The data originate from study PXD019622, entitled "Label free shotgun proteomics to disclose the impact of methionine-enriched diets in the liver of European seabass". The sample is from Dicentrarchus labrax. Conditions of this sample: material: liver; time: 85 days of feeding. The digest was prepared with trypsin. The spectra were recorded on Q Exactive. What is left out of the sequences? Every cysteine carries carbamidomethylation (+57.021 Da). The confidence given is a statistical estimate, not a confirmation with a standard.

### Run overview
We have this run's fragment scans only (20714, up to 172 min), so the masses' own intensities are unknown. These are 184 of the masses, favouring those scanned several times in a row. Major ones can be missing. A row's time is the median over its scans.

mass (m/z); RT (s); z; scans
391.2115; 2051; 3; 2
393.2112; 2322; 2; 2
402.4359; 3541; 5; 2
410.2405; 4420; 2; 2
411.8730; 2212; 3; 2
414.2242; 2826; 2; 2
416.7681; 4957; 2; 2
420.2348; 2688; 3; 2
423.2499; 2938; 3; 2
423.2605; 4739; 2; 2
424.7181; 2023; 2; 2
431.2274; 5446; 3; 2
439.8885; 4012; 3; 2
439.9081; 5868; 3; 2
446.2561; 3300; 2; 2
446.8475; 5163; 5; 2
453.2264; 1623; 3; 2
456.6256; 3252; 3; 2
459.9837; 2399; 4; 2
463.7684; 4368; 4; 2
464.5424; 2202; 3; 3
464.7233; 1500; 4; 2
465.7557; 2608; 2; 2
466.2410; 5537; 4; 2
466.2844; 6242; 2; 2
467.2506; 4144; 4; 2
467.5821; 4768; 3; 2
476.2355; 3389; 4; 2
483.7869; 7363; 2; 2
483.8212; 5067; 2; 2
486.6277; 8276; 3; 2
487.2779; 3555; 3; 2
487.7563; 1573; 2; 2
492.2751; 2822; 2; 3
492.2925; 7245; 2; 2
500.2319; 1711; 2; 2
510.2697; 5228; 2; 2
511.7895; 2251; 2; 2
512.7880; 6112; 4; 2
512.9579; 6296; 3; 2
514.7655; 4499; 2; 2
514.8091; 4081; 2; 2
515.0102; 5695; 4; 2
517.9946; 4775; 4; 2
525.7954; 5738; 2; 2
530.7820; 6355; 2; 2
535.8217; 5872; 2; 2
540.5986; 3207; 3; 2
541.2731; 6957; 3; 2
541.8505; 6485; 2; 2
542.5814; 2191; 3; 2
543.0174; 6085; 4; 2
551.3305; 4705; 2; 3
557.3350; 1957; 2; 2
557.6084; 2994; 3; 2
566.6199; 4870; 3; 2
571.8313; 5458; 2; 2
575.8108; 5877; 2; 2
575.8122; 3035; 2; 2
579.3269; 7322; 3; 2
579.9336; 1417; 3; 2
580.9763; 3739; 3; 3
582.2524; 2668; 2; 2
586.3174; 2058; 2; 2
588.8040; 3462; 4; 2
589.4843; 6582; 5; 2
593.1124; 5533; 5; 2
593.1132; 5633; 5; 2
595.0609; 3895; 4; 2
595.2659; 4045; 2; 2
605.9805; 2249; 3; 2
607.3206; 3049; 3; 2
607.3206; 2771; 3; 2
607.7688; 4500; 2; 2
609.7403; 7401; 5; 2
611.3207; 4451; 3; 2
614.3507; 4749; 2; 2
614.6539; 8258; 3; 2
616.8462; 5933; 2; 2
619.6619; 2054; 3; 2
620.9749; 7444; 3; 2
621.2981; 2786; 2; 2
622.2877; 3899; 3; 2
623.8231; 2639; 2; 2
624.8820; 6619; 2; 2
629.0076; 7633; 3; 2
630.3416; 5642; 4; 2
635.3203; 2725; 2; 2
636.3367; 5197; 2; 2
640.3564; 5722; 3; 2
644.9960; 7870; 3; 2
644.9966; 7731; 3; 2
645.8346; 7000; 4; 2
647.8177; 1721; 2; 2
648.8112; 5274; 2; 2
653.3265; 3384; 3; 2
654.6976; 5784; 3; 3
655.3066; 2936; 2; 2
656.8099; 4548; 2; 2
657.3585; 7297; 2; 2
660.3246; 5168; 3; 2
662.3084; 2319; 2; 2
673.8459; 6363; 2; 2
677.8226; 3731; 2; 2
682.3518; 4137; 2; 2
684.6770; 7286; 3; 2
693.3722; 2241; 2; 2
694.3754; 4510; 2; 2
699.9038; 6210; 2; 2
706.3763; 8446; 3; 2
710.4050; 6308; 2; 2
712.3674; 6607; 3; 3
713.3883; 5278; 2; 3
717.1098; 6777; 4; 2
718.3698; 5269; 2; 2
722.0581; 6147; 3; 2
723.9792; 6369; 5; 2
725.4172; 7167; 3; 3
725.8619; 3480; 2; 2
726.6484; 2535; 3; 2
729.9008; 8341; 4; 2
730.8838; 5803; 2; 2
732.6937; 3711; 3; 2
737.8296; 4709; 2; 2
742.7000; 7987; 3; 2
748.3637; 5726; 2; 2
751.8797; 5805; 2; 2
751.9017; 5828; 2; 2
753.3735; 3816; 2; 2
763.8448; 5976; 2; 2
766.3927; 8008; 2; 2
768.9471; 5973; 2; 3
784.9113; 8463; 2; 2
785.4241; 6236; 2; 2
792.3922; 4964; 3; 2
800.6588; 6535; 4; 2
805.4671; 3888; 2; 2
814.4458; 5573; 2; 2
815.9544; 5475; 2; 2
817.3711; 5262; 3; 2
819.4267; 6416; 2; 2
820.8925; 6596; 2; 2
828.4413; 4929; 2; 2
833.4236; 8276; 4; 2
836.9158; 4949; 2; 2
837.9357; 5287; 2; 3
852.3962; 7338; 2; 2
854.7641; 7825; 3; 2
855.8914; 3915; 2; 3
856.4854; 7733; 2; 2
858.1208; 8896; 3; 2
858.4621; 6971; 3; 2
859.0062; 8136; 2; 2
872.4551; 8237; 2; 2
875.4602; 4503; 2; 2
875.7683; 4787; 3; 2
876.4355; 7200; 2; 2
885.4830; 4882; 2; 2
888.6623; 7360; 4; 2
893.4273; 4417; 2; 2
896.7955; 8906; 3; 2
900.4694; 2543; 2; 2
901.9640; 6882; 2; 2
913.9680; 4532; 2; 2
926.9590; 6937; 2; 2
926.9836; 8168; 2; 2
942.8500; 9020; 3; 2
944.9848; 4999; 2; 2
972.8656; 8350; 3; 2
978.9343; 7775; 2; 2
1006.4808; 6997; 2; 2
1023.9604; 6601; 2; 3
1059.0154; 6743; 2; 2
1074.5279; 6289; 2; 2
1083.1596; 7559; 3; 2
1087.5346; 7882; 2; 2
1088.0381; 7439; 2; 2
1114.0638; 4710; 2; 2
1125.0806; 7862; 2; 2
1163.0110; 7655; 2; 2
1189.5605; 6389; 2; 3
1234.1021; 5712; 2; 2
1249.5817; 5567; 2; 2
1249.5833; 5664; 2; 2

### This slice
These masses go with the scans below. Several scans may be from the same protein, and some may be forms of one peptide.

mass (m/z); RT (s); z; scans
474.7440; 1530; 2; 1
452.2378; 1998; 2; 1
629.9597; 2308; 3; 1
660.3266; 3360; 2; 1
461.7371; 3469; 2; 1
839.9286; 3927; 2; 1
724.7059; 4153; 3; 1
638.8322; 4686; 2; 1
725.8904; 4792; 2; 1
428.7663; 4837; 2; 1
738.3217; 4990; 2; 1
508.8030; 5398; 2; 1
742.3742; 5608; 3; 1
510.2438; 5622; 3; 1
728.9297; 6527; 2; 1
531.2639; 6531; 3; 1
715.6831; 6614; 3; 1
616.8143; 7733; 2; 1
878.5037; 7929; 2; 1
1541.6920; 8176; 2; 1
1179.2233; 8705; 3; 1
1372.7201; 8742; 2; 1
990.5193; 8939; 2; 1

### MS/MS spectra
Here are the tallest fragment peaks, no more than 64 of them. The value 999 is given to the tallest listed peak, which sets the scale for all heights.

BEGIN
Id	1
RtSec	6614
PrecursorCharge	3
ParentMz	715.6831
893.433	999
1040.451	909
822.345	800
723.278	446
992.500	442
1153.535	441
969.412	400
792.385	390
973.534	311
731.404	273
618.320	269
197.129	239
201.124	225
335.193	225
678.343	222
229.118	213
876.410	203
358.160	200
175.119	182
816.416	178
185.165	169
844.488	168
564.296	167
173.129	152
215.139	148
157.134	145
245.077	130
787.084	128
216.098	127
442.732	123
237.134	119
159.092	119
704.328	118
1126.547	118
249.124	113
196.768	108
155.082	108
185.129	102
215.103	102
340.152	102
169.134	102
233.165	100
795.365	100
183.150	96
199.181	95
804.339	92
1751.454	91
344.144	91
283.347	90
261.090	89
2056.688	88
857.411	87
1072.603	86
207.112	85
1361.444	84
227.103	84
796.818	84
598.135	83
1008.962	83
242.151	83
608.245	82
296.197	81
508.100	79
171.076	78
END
Annotation:
y3	335.19
y5	564.30
y6	678.34
y7	792.39
y8	893.43
y9	992.50
y18(2+)	1008.96
b5	608.25
b6	723.28
b7	822.35
b8	969.41
b9	1040.45
b10	1153.54
y3-H2O(2+)	159.09
y8-NH3	876.41
b7-H2O	804.34
int. AL-CO	157.13
int. VT-CO	173.13
int. AL	185.13
int. VT	201.12
int. DV	215.10
int. TN	216.10
Best match: KGCDFDVFALVTNNTQSTK - high, 99%
Protein: protein-glutamine gamma-glutamyltransferase (TGM2, E6ZFH4)

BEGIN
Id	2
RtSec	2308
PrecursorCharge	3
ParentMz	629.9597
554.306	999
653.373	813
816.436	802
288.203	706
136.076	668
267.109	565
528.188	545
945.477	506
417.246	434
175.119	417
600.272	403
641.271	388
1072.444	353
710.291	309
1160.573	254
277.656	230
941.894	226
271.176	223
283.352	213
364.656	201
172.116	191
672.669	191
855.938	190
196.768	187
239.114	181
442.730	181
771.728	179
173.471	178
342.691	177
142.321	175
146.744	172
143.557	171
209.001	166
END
Annotation:
y1	175.12
y2	288.20
y3	417.25
y4	554.31
y4(2+)	277.66
y5	653.37
y6	816.44
y7	945.48
y9	1160.57
b2	267.11
b4	528.19
b5	641.27
b6(2+)	364.66
b9	1072.44
y2-NH3	271.18
b6-H2O	710.29
a2	239.11
immonium Y	136.08
Best match: HECTLSSQEYVHELR - high, 99%
Protein: Diaphanous-related formin 2 (A0A8C4FEW6)

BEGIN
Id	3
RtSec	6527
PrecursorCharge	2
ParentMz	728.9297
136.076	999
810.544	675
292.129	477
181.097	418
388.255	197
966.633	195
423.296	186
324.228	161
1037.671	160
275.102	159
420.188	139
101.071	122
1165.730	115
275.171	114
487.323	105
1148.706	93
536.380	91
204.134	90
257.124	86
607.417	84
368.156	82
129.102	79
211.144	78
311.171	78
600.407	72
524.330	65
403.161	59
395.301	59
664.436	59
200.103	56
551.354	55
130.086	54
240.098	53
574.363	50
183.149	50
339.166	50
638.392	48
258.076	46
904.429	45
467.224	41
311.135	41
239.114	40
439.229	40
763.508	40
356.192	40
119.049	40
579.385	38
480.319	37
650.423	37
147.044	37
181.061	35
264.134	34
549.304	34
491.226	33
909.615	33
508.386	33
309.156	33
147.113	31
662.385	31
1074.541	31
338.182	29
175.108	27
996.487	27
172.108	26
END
Annotation:
y1	147.11
y2	204.13
y3	275.17
y4	388.26
y5	487.32
y6	600.41
y8	810.54
y9	909.62
y10	966.63
y11	1037.67
y12	1165.73
b2	292.13
b3	420.19
b4	491.23
y1-H2O	129.10
y1-NH3	130.09
y12-NH3	1148.71
b2-NH3	275.10
b3-NH3	403.16
a2	264.13
int. QA-CO	172.11
int. PL-CO	183.15
int. QA	200.10
int. PL	211.14
int. QQ	257.12
int. PLL	324.23
int. QAGV	356.19
int. VPLL	423.30
int. PLLVL	536.38
int. PLLVLA	607.42
immonium Q	101.07
immonium Y	136.08
Best match: YQQAGVPLLVLAGK - high, 99%
Protein: Cytoplasmic aconitate hydratase (A0A8C4E7S4)

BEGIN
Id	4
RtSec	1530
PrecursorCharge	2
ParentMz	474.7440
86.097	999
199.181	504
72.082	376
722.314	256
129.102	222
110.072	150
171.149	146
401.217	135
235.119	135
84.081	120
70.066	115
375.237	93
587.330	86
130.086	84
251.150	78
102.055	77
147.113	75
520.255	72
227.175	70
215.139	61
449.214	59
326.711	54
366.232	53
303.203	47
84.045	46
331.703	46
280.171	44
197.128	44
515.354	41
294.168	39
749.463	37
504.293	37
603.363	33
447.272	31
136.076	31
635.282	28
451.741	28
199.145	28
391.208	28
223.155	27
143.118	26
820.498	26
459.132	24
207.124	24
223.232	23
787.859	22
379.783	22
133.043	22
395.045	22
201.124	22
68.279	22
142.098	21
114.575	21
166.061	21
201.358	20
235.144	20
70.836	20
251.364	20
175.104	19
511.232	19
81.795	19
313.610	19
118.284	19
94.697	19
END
Annotation:
y1	147.11
y3	303.20
y5	520.26
y6	635.28
y7	722.31
b2	227.18
y1-H2O	129.10
y1-NH3	130.09
a2	199.18
int. IS	201.12
immonium V	72.08
immonium K-NH3	84.08
immonium L/I	86.10
immonium C(cam)	133.04
Best match: LISDGCGVK - high, 99%
Protein: 60S ribosomal protein L10 (rpl10, A0A8C4I092)

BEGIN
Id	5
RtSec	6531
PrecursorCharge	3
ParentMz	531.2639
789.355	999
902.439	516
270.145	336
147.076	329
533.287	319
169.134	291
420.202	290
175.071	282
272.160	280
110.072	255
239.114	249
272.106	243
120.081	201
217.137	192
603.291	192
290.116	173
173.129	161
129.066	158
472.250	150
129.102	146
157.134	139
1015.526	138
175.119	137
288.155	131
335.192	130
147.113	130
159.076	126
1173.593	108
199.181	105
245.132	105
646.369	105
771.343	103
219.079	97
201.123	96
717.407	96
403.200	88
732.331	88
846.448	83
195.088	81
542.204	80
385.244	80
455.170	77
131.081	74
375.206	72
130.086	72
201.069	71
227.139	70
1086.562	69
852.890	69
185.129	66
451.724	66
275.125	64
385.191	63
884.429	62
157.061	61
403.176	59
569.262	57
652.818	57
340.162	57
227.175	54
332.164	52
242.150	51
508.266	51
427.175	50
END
Annotation:
y1	147.11
y3	335.19
y4	472.25
y5	603.29
y6	732.33
y7	789.36
y8	902.44
y8(2+)	451.72
y9	1015.53
y9(2+)	508.27
y10	1086.56
y11	1173.59
y12(2+)	652.82
b2	175.07
b3	288.16
y1-H2O	129.10
y1-NH3	130.09
y7-H2O	771.34
y8-H2O	884.43
b2-H2O	157.06
b3-H2O	270.15
a2	147.08
int. SA-CO	131.08
int. AL-CO	157.13
int. SA	159.08
int. SL-CO	173.13
int. AL	185.13
int. LL-CO	199.18
int. MS-H2O	201.07
int. SL	201.12
int. LM-CO	217.14
int. MS	219.08
int. LL	227.18
int. LM	245.13
int. MSA-H2O	272.11
int. SAL	272.16
int. MSA	290.12
int. SLM	332.16
int. SALL	385.24
int. LMSA	403.20
int. GEMH	455.17
immonium H	110.07
Best match: SSLMSALLGEMHSTK - high, 99%
Protein: Canalicular multispecific organic anion transporter 1 (abcc2, A0A8P4K7F6)

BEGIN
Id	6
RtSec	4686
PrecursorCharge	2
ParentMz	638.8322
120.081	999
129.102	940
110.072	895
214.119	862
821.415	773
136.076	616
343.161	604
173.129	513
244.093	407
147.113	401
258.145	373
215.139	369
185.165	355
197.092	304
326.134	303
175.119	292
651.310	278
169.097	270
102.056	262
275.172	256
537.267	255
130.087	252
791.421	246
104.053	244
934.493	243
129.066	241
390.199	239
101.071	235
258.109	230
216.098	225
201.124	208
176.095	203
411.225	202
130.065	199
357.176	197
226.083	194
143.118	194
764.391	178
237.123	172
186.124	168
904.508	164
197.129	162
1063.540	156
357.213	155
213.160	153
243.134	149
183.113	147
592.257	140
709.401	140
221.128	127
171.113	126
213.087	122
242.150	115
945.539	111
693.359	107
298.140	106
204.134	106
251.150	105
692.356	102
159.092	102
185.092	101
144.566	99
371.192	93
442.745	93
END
Annotation:
y1	147.11
y2	275.17
y3	390.20
y4	537.27
y5	651.31
y6	764.39
y7	821.42
y8	934.49
y9	1063.54
b2	214.12
b3	343.16
y1-H2O	129.10
y1-NH3	130.09
y2-NH3	258.15
b2-NH3	197.09
b3-NH3	326.13
a2	186.12
int. NEL	357.18
immonium Q	101.07
immonium E	102.06
immonium F	120.08
Best match: VNELGLNFN(deam)QK - high, 98%
Protein: Non-selective voltage-gated ion channel VDAC3 (vdac3, A0A8C4EDF4)

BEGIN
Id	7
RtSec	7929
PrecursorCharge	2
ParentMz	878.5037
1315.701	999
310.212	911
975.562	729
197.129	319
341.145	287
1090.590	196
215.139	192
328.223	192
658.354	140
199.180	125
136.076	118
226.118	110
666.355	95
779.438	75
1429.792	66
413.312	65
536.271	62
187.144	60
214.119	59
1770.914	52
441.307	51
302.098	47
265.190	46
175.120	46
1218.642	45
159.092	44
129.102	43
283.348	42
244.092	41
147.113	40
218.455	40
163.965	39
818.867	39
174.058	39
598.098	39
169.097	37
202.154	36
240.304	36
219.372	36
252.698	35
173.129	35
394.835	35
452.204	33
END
Annotation:
y1	175.12
y6	666.36
y7	779.44
y9	975.56
y10	1090.59
y11	1218.64
y12	1315.70
y12(2+)	658.35
b2	215.14
b3	328.22
b4	441.31
b2-H2O	197.13
b3-H2O	310.21
a2	187.14
a4	413.31
int. PQ	226.12
int. QD	244.09
int. PQD	341.15
Best match: LTIIPQDPVLFSGSLR - high, 98%
Protein: Canalicular multispecific organic anion transporter 1 (abcc2, A0A8P4K7F6)

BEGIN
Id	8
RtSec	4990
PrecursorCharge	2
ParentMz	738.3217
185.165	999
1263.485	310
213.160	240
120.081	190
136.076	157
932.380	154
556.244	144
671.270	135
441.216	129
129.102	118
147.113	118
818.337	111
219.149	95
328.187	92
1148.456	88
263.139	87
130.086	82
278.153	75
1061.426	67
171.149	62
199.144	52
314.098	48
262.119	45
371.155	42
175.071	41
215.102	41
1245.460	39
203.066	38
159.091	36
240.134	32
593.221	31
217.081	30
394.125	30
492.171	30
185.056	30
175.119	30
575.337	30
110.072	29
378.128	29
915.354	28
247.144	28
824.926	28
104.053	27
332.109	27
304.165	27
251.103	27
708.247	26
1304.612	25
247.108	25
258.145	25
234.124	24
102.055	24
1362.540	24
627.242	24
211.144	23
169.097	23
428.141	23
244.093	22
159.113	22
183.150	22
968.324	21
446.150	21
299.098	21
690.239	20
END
Annotation: none
Best match: not identified

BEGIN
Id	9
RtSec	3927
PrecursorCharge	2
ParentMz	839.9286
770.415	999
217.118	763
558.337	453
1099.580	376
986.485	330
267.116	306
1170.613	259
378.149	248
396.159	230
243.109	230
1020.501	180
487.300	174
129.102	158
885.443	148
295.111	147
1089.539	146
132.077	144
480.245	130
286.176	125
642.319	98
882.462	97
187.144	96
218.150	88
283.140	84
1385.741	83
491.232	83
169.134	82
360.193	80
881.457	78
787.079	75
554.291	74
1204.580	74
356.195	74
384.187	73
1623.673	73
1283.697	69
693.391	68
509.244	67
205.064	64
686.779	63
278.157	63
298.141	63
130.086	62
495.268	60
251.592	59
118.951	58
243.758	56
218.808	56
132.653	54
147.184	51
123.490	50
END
Annotation:
y4	487.30
y5	558.34
y7	770.42
y8	885.44
y9	986.49
y10	1099.58
y11	1170.61
y12	1283.70
b2	295.11
b3	396.16
b4	509.24
y1-H2O	129.10
y1-NH3	130.09
b3-H2O	378.15
b4-H2O	491.23
a2	267.12
int. TLA	286.18
Best match: MYTLALTDPDAPSRK - high, 99%
Protein: Phosphatidylethanolamine binding protein 1 (A0A8C4HJV6)

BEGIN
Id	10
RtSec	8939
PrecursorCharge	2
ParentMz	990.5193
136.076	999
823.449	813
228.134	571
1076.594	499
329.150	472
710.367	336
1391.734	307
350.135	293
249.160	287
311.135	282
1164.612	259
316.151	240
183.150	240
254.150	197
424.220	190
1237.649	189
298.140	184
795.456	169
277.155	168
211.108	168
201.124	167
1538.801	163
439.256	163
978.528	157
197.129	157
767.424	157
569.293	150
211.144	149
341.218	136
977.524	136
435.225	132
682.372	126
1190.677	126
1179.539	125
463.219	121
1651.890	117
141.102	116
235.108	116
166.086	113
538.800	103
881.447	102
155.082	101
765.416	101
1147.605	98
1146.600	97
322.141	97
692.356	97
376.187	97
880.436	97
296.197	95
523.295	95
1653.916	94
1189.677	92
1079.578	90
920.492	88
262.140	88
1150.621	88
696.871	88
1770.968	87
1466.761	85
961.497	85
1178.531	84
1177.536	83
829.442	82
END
Annotation:
y1	166.09
y2	329.15
b2	228.13
b3	341.22
b6	710.37
b7	823.45
b9	977.52
b10	1076.59
b10(2+)	538.80
b11	1189.68
b13	1391.73
b14	1538.80
b15	1651.89
b2-NH3	211.11
b6-H2O	692.36
a6	682.37
a7	795.46
int. PG	155.08
int. LP-CO	183.15
int. IS	201.12
int. LP	211.14
int. LY-CO	249.16
int. PGV	254.15
int. LY	277.16
int. ISD-H2O	298.14
int. ISD	316.15
int. SDF	350.14
int. DFL	376.19
int. ISDF	463.22
int. PGVISD	569.29
immonium Y	136.08
b9 M+1	978.53
b11 M+1	1190.68
Best match: VQLMTHLPGVISDFLYF - high, 99%
Protein: 'D-beta-hydroxybutyrate dehydrogenase, mitochondrial ' (BDH1, E6ZIX0)

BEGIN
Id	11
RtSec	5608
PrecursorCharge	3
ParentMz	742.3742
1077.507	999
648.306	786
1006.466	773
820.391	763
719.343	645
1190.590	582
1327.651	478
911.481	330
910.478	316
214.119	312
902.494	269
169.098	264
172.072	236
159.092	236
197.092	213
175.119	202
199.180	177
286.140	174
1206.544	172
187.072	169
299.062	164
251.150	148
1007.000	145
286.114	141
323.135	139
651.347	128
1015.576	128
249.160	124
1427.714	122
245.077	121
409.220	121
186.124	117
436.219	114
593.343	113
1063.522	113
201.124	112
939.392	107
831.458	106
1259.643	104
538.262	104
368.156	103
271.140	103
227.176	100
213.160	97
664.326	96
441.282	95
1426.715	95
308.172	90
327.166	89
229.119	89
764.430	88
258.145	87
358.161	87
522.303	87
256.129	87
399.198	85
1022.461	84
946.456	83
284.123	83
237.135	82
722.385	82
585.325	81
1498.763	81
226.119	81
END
Annotation:
y1	175.12
y6	648.31
y7	719.34
y8	820.39
y9	1006.47
y10	1077.51
y11	1190.59
y12	1327.65
y12(2+)	664.33
y13	1426.72
y20(2+)	1063.52
b2	214.12
b3	271.14
b2-NH3	197.09
b4-NH3	368.16
a2	186.12
int. NG	172.07
int. VH	237.14
int. HL	251.15
int. NGN	286.11
int. AVH	308.17
int. NGNL	399.20
int. TAVH	409.22
immonium W	159.09
y13 M+1	1427.71
Best match: VNGNLETAVHLAWTAGSNNTR - high, 99%
Protein: Non-selective voltage-gated ion channel VDAC3 (vdac3, A0A8C4EDF4)

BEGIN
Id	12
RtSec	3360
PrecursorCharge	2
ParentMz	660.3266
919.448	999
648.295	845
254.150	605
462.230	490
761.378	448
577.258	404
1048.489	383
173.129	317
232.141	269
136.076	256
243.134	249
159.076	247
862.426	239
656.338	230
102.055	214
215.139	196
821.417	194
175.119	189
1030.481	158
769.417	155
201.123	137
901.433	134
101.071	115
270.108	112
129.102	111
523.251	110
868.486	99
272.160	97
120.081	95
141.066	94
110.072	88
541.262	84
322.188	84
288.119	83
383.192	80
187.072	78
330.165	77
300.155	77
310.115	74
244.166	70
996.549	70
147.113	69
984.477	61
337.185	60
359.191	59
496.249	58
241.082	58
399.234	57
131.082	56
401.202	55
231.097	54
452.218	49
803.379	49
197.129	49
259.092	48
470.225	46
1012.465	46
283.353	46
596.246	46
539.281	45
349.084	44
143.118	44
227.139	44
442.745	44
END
Annotation:
y1	175.12
y2	232.14
y4	462.23
y5	577.26
y6	648.30
y7	761.38
y8	862.43
y9	919.45
y10	1048.49
b2	159.08
b3	272.16
b4	401.20
y9-H2O	901.43
y10-H2O	1030.48
b2-H2O	141.07
b3-H2O	254.15
b4-H2O	383.19
b6-H2O	541.26
a2	131.08
a3	244.17
int. SL-CO	173.13
int. EG	187.07
int. TL-H2O	197.13
int. SL	201.12
int. TL	215.14
int. TE	231.10
int. LE	243.13
int. EGT-H2O	270.11
int. EGT	288.12
int. LEG	300.16
int. SLE	330.17
immonium E	102.06
Best match: ASLEGTLADTEGR - high, 99%
Protein: Keratin 15 (krt15, A0A8C4IKQ3) (or a close relative)
Another precursor seems to contribute: RELQELVQYPVEHPDK [z=3] - y1 147.11, y3 359.19, b3 399.23, y4 496.25, b5 656.34, b6 769.42, y7 821.42, b7 868.49, y8 984.48, b8 996.55

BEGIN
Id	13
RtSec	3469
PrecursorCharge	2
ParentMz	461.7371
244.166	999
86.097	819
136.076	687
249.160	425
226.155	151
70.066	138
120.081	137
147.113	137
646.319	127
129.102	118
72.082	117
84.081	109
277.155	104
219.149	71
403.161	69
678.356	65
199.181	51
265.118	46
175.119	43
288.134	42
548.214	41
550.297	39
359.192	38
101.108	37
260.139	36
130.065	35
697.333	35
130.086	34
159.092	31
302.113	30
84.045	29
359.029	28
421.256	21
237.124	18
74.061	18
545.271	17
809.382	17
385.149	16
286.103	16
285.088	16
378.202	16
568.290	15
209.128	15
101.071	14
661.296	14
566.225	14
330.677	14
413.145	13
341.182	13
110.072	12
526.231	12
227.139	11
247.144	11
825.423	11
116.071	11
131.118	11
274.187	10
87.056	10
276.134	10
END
Annotation:
y1	147.11
y2	244.17
y3	359.19
y4	545.27
y5	646.32
y6	809.38
b2	277.16
b3	378.20
y1-H2O	129.10
y1-NH3	130.09
y2-H2O	226.16
y2-NH3	227.14
y3-H2O	341.18
b5-H2O	661.30
a2	249.16
int. YT-CO	237.12
int. TW-CO	260.14
int. YT	265.12
int. TW	288.13
int. WD	302.11
int. TWD-H2O	385.15
int. TWD	403.16
int. YTWD	566.23
immonium P	70.07
immonium T	74.06
immonium K-NH3	84.08
immonium L/I	86.10
immonium K	101.11
immonium Y	136.08
immonium W	159.09
Best match: LYTWDPK - high, 99%
Protein: Cytoplasmic aconitate hydratase (A0A8C4E7S4)

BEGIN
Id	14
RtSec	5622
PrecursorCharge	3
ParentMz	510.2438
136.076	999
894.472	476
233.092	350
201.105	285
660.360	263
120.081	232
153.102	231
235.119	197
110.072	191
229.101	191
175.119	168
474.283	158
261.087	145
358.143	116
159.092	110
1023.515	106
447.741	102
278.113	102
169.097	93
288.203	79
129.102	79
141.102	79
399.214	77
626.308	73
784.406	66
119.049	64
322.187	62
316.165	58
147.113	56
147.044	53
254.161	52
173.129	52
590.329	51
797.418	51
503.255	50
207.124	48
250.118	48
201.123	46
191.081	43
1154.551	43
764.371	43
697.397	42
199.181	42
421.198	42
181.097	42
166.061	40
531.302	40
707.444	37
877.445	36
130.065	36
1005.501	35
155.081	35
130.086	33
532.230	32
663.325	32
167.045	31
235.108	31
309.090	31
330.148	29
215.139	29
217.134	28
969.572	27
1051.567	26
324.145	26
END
Annotation:
y1	175.12
y2	288.20
y3	474.28
y4	660.36
y5	797.42
y5(2+)	399.21
y6	894.47
y6(2+)	447.74
y7	1023.52
y8	1154.55
y9(2+)	626.31
b2	278.11
y6-NH3	877.45
y7-H2O	1005.50
y7-H2O(2+)	503.26
b2-NH3	261.09
b3-NH3	358.14
a2	250.12
int. PM-CO	201.11
int. PH-CO	207.12
int. PM	229.10
int. PH	235.12
int. HW	324.15
int. PHW	421.20
immonium H	110.07
immonium Y	136.08
immonium W	159.09
Best match: YNPMEPHWWIR - high, 99%
Protein: 'D-beta-hydroxybutyrate dehydrogenase, mitochondrial ' (BDH1, E6ZIX0)

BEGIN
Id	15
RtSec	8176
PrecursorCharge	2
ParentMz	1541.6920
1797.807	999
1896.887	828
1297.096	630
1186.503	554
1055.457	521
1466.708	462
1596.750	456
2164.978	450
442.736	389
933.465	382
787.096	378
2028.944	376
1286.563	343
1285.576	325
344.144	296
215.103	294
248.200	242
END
Annotation:
y9	933.47
y13	1466.71
y16	1797.81
y17	1896.89
y19	2164.98
b2	215.10
b3	344.14
b9	1055.46
b10	1186.50
b11	1285.58
Best match: VDEFPLCGHMVSDEYEQLSSEALEAAR - fairly high, 90%
Protein: 60S ribosomal protein L10 (rpl10, A0A8C4I092)

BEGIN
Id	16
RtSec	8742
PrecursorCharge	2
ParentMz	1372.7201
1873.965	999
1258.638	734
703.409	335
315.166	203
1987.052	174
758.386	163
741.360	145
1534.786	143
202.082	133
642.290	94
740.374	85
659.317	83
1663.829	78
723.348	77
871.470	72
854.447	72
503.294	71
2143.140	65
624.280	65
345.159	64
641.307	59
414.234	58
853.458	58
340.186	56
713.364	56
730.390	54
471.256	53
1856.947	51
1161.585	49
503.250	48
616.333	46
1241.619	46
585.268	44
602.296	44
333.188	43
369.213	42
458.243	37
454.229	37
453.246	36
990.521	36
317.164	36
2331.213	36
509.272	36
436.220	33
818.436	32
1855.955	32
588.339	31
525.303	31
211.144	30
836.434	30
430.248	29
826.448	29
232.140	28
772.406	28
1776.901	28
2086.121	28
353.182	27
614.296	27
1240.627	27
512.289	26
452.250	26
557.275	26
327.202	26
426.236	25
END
Annotation:
y2	232.14
y3	333.19
y5	503.29
y7	703.41
y8	818.44
y10	990.52
y12	1161.59
y13	1258.64
y15	1534.79
y16	1663.83
y17	1776.90
y18	1873.97
y19	1987.05
y20	2086.12
y21	2143.14
y23	2331.21
b2	202.08
b3	315.17
b4	414.23
b5	471.26
b6	602.30
b7	659.32
b8	758.39
b9	871.47
b18	1855.96
y13-H2O	1240.63
y13-NH3	1241.62
y18-NH3	1856.95
b5-H2O	453.25
b5-NH3	454.23
b6-NH3	585.27
b7-H2O	641.31
b7-NH3	642.29
b8-H2O	740.37
b8-NH3	741.36
b9-H2O	853.46
b9-NH3	854.45
a8	730.39
int. IP	211.14
int. NLV	327.20
int. PLE	340.19
int. VGMG	345.16
int. PLEY	503.25
int. PLEYL	616.33
Best match: SNLVGMGVIPLEYLPGNTADSLGLTGR - high, 99%
Protein: Cytoplasmic aconitate hydratase (A0A8C4E7S4)

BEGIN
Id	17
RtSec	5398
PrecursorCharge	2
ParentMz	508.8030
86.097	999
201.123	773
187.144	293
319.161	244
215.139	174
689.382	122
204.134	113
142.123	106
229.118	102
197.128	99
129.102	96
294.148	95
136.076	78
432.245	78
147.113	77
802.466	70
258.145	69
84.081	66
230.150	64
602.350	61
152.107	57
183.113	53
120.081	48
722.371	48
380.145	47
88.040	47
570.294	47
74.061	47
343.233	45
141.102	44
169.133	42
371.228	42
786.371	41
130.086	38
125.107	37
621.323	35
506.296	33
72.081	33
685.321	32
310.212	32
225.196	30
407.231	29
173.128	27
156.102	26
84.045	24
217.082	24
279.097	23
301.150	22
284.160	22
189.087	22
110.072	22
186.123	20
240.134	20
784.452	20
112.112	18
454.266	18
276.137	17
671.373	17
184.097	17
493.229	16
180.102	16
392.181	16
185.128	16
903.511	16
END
Annotation:
y1	147.11
y2	204.13
y3	319.16
y4	432.25
y6	602.35
y7	689.38
y8	802.47
y9	903.51
b2	215.14
y1-H2O	129.10
y1-NH3	130.09
y2-H2O	186.12
y3-H2O	301.15
y7-H2O	671.37
y8-H2O	784.45
b2-H2O	197.13
b3-H2O	310.21
b5-H2O	454.27
a2	187.14
int. LS-CO	173.13
int. LS-H2O	183.11
int. LS	201.12
int. ID	229.12
int. LSG-H2O	240.13
int. LSG	258.15
int. LSGL	371.23
immonium T	74.06
immonium K-NH3	84.08
immonium L/I	86.10
immonium D	88.04
Best match: LTLSGLIDGK - high, 99%
Protein: Non-selective voltage-gated ion channel VDAC3 (vdac3, A0A8C4EDF4)

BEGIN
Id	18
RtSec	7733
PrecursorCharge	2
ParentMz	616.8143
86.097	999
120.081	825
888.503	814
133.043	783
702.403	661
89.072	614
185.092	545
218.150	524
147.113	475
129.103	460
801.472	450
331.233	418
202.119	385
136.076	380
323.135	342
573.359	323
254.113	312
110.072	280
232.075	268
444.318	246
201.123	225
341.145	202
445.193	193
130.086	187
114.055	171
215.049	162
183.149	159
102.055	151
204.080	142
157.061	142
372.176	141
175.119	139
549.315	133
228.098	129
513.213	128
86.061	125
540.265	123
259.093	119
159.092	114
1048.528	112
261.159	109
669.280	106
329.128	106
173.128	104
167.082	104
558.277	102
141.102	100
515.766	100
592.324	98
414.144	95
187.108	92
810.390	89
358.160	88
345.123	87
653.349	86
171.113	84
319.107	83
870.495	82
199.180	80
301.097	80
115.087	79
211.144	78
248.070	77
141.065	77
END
Annotation:
y1	147.11
y2	218.15
y3	331.23
y4	444.32
y5	573.36
y6	702.40
y7	801.47
y8	888.50
y9	1048.53
b1	114.06
b2	185.09
b3	345.12
y1-H2O	129.10
y1-NH3	130.09
y2-NH3	201.12
y8-H2O	870.50
y9-H2O(2+)	515.77
b2-H2O	167.08
b4-H2O	414.14
b5-H2O	513.21
a1	86.06
int. SV	187.11
int. AC-CO	204.08
int. AC	232.08
int. CS	248.07
int. EE	259.09
int. ACS-H2O	301.10
int. ACS	319.11
int. VEE	358.16
int. EEL	372.18
int. SVEE	445.19
immonium L/I	86.10
immonium E	102.06
immonium C(cam)	133.04
Best match: (ac)-AACSVEELLAK - high, 99%
Protein: Ribosome biogenesis regulatory protein (A0A8C4DNX3)

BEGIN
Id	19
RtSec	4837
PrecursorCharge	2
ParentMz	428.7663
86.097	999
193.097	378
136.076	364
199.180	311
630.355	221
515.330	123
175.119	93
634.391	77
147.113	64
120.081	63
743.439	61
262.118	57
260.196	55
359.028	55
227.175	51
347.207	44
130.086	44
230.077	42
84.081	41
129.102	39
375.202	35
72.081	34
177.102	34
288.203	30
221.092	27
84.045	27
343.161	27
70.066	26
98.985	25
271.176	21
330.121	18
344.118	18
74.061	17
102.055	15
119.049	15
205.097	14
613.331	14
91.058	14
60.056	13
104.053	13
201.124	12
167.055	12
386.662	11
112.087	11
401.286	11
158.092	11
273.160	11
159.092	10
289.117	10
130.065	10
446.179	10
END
Annotation:
y1	175.12
y2	288.20
y3	401.29
y4	515.33
y5	630.36
y6	743.44
b2	227.18
y1-NH3	158.09
y2-NH3	271.18
y5-NH3	613.33
a2	199.18
int. DN	230.08
int. LDN	343.16
immonium L/I	86.10
immonium R-NH3	112.09
Best match: LLDNILR - high, 98%
Protein: Canalicular multispecific organic anion transporter 1 (abcc2, A0A8P4K7F6)

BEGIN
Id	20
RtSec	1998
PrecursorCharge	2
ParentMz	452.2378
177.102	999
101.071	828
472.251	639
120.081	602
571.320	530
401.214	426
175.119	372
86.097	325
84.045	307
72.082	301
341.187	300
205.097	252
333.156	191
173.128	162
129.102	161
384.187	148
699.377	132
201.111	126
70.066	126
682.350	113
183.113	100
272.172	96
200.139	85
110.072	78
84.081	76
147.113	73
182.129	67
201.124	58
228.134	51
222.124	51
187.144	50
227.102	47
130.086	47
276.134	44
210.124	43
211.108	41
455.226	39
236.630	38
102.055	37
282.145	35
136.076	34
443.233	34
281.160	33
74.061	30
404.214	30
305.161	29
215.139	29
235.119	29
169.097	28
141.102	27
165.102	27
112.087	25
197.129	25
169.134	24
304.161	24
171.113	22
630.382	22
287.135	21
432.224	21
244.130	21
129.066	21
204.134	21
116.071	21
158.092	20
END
Annotation:
y1	175.12
y2	304.16
y3	401.21
y4	472.25
y4(2+)	236.63
y5	571.32
y6	699.38
b2	205.10
b3	333.16
b4	432.22
y1-NH3	158.09
y2-NH3	287.14
y3-NH3	384.19
y4-NH3	455.23
y6-NH3	682.35
y6-H2O(2+)	341.19
a2	177.10
a3	305.16
prec-H2O(2+)	443.23
int. AP-CO	141.10
int. AP	169.10
int. VA	171.11
int. QV-CO	200.14
int. PE	227.10
int. QV	228.13
int. FQ	276.13
immonium P	70.07
immonium V	72.08
immonium E-H2O	84.05
immonium Q	101.07
immonium E	102.06
immonium R-NH3	112.09
immonium F	120.08
Best match: GFQVAPER - high, 99%
Protein: Cytoplasmic aconitate hydratase (A0A8C4E7S4)

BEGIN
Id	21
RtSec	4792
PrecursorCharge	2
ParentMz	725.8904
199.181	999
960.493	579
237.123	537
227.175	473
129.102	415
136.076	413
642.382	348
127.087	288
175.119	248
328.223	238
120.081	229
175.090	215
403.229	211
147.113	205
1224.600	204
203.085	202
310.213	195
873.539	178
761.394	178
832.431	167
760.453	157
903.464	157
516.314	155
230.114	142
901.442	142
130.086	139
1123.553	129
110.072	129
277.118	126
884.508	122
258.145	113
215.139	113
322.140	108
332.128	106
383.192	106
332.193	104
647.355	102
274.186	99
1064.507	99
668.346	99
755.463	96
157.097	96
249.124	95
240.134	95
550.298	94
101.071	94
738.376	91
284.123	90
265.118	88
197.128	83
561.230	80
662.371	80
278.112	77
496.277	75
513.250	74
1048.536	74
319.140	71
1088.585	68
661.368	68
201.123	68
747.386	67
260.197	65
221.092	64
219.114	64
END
Annotation:
y1	147.11
y3	332.19
y4	403.23
y5	516.31
y6	647.36
y7	761.39
y8	832.43
y9	903.46
y10	960.49
y11	1123.55
y12	1224.60
b2	227.18
b3	328.22
y1-H2O	129.10
y1-NH3	130.09
y2-NH3	258.15
b3-H2O	310.21
a2	199.18
int. IT-H2O	197.13
int. IT	215.14
int. YG	221.09
int. TY-CO	237.12
int. TY	265.12
int. TYG	322.14
immonium Q	101.07
immonium Y	136.08
Best match: LITYGAANMLAGQK - high, 99%
Protein: Vesicle amine transport 1 (vat1, A0A8C4HM03)

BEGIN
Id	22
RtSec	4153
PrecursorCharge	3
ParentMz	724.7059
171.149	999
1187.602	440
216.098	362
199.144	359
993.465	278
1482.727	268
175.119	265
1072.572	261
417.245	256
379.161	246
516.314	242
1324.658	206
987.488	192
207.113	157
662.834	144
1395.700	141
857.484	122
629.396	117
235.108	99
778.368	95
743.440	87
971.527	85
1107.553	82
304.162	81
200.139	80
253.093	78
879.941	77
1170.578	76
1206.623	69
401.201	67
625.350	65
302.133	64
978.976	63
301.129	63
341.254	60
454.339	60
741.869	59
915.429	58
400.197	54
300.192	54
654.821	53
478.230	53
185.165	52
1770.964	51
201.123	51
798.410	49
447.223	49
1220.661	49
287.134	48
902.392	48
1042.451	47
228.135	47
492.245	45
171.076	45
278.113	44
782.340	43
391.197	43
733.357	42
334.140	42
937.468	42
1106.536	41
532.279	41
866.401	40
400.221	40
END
Annotation:
y1	175.12
y2	304.16
y3	417.25
y4	516.31
y5	629.40
y6	743.44
y7	857.48
y8	971.53
y9	1072.57
y10	1187.60
y11	1324.66
y11(2+)	662.83
y12	1395.70
y13	1482.73
y13(2+)	741.87
y14(2+)	798.41
y15(2+)	879.94
y17(2+)	987.49
b2	199.14
b3	300.19
y2-NH3	287.13
y3-NH3	400.22
y10-NH3	1170.58
y13-NH3(2+)	733.36
y17-NH3(2+)	978.98
a2	171.15
int. NL-CO	200.14
int. VT	201.12
int. TN	216.10
int. NL	228.14
int. HD	253.09
int. NY	278.11
int. TNY	379.16
int. NYL	391.20
int. VTNY	478.23
int. TNYL	492.25
Best match: VVTNYLSAHDTNNNLVIER - high, 99%
Protein: protein-glutamine gamma-glutamyltransferase (TGM2, E6ZFH4)

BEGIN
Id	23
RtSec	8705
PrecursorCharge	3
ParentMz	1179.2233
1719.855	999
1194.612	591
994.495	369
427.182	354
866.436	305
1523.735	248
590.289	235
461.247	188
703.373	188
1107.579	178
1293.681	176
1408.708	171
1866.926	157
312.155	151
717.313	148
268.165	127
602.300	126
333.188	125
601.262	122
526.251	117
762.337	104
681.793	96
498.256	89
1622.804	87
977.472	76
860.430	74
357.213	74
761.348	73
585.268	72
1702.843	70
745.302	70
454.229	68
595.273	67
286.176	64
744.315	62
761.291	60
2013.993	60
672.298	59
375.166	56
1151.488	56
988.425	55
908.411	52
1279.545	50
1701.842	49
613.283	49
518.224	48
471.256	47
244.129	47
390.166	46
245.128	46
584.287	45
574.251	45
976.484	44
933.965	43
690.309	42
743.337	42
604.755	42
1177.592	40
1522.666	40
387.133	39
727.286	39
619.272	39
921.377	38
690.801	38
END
Annotation:
y3	333.19
y4	461.25
y5	590.29
y6	703.37
y7	866.44
y8	994.50
y9	1107.58
y10	1194.61
y11	1293.68
y12	1408.71
y13	1523.74
y14	1622.80
y15	1719.86
y15(2+)	860.43
y16	1866.93
y16(2+)	933.97
y17	2013.99
b3	286.18
b4	357.21
b5	471.26
b6	602.30
b9	988.43
b10	1151.49
b12	1279.55
b15	1522.67
y8-H2O	976.48
y8-NH3	977.47
y10-NH3	1177.59
y15-H2O	1701.84
y15-NH3	1702.84
b3-H2O	268.17
b5-NH3	454.23
b6-H2O	584.29
b6-NH3	585.27
b7-H2O	744.32
b7-NH3	745.30
int. ATA	244.13
int. FP	245.13
int. PVD	312.16
int. CPE	387.13
int. PEY	390.17
int. PVDD	427.18
int. PEYGA	518.22
int. PVDDV	526.25
int. PVDDVS	613.28
int. PEYGAT	619.27
Best match: ATIANMCPEYGATAAFFPVDDVSIQYLEQTGR - high, 99%
Protein: a variant or close relative of Cytoplasmic aconitate hydratase (A0A8C4E7S4)

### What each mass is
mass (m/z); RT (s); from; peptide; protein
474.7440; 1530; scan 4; LISDGCGVK; rpl10
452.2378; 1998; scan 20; GFQVAPER; Cytoplasmic aconitate hydratase (A0A8C4E7S4)
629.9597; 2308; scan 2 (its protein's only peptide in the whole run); HECTLSSQEYVHELR; Diaphanous-related formin 2 (A0A8C4FEW6) (rests on one peptide)
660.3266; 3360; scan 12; ASLEGTLADTEGR; krt15 (or a close relative)
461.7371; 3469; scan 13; LYTWDPK; Cytoplasmic aconitate hydratase (A0A8C4E7S4)
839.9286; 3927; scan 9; MYTLALTDPDAPSRK; Phosphatidylethanolamine binding protein 1 (A0A8C4HJV6)
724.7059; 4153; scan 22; VVTNYLSAHDTNNNLVIER; TGM2
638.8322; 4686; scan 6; VNELGLNFN(deam)QK; vdac3
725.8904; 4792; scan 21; LITYGAANMLAGQK; vat1
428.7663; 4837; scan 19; LLDNILR; abcc2
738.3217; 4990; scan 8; unassigned; -
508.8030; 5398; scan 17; LTLSGLIDGK; vdac3
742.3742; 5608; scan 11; VNGNLETAVHLAWTAGSNNTR; vdac3
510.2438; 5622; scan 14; YNPMEPHWWIR; BDH1
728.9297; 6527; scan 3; YQQAGVPLLVLAGK; Cytoplasmic aconitate hydratase (A0A8C4E7S4)
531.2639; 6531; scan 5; SSLMSALLGEMHSTK; abcc2
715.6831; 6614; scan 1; KGCDFDVFALVTNNTQSTK; TGM2
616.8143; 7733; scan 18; (ac)-AACSVEELLAK; Ribosome biogenesis regulatory protein (A0A8C4DNX3)
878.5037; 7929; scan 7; LTIIPQDPVLFSGSLR; abcc2
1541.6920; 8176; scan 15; VDEFPLCGHMVSDEYEQLSSEALEAAR; rpl10
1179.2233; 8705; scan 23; ATIANMCPEYGATAAFFPVDDVSIQYLEQTGR; a variant or close relative of Cytoplasmic aconitate hydratase (A0A8C4E7S4)
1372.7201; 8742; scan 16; SNLVGMGVIPLEYLPGNTADSLGLTGR; Cytoplasmic aconitate hydratase (A0A8C4E7S4)
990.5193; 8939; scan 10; VQLMTHLPGVISDFLYF; BDH1

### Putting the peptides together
- Scans 1 and 22: 2 peptides of protein-glutamine gamma-glutamyltransferase (TGM2, E6ZFH4). These scans cover residues 191-209 and 378-396 of its 580 residues.
- Scans 3, 13, 16, 20 and 23: 5 peptides of Cytoplasmic aconitate hydratase (A0A8C4E7S4) or of its close relatives.
- Scans 4 and 15: 2 peptides of 60S ribosomal protein L10 (rpl10, A0A8C4I092). These scans cover residues 58-84 and 205-213 of its 230 residues.
- Scans 5, 7 and 19: 3 peptides of Canalicular multispecific organic anion transporter 1 (abcc2, A0A8P4K7F6). These scans cover residues 726-740, 1096-1102 and 1413-1428 of its 1581 residues.
- Scans 6, 11 and 17: 3 peptides of Non-selective voltage-gated ion channel VDAC3 (vdac3, A0A8C4EDF4). These scans cover residues 104-114, 238-258 and 297-306 of its 323 residues.
- Scans 10 and 14: 2 peptides of 'D-beta-hydroxybutyrate dehydrogenase, mitochondrial ' (BDH1, E6ZIX0). These scans cover residues 334-361 of its 361 residues.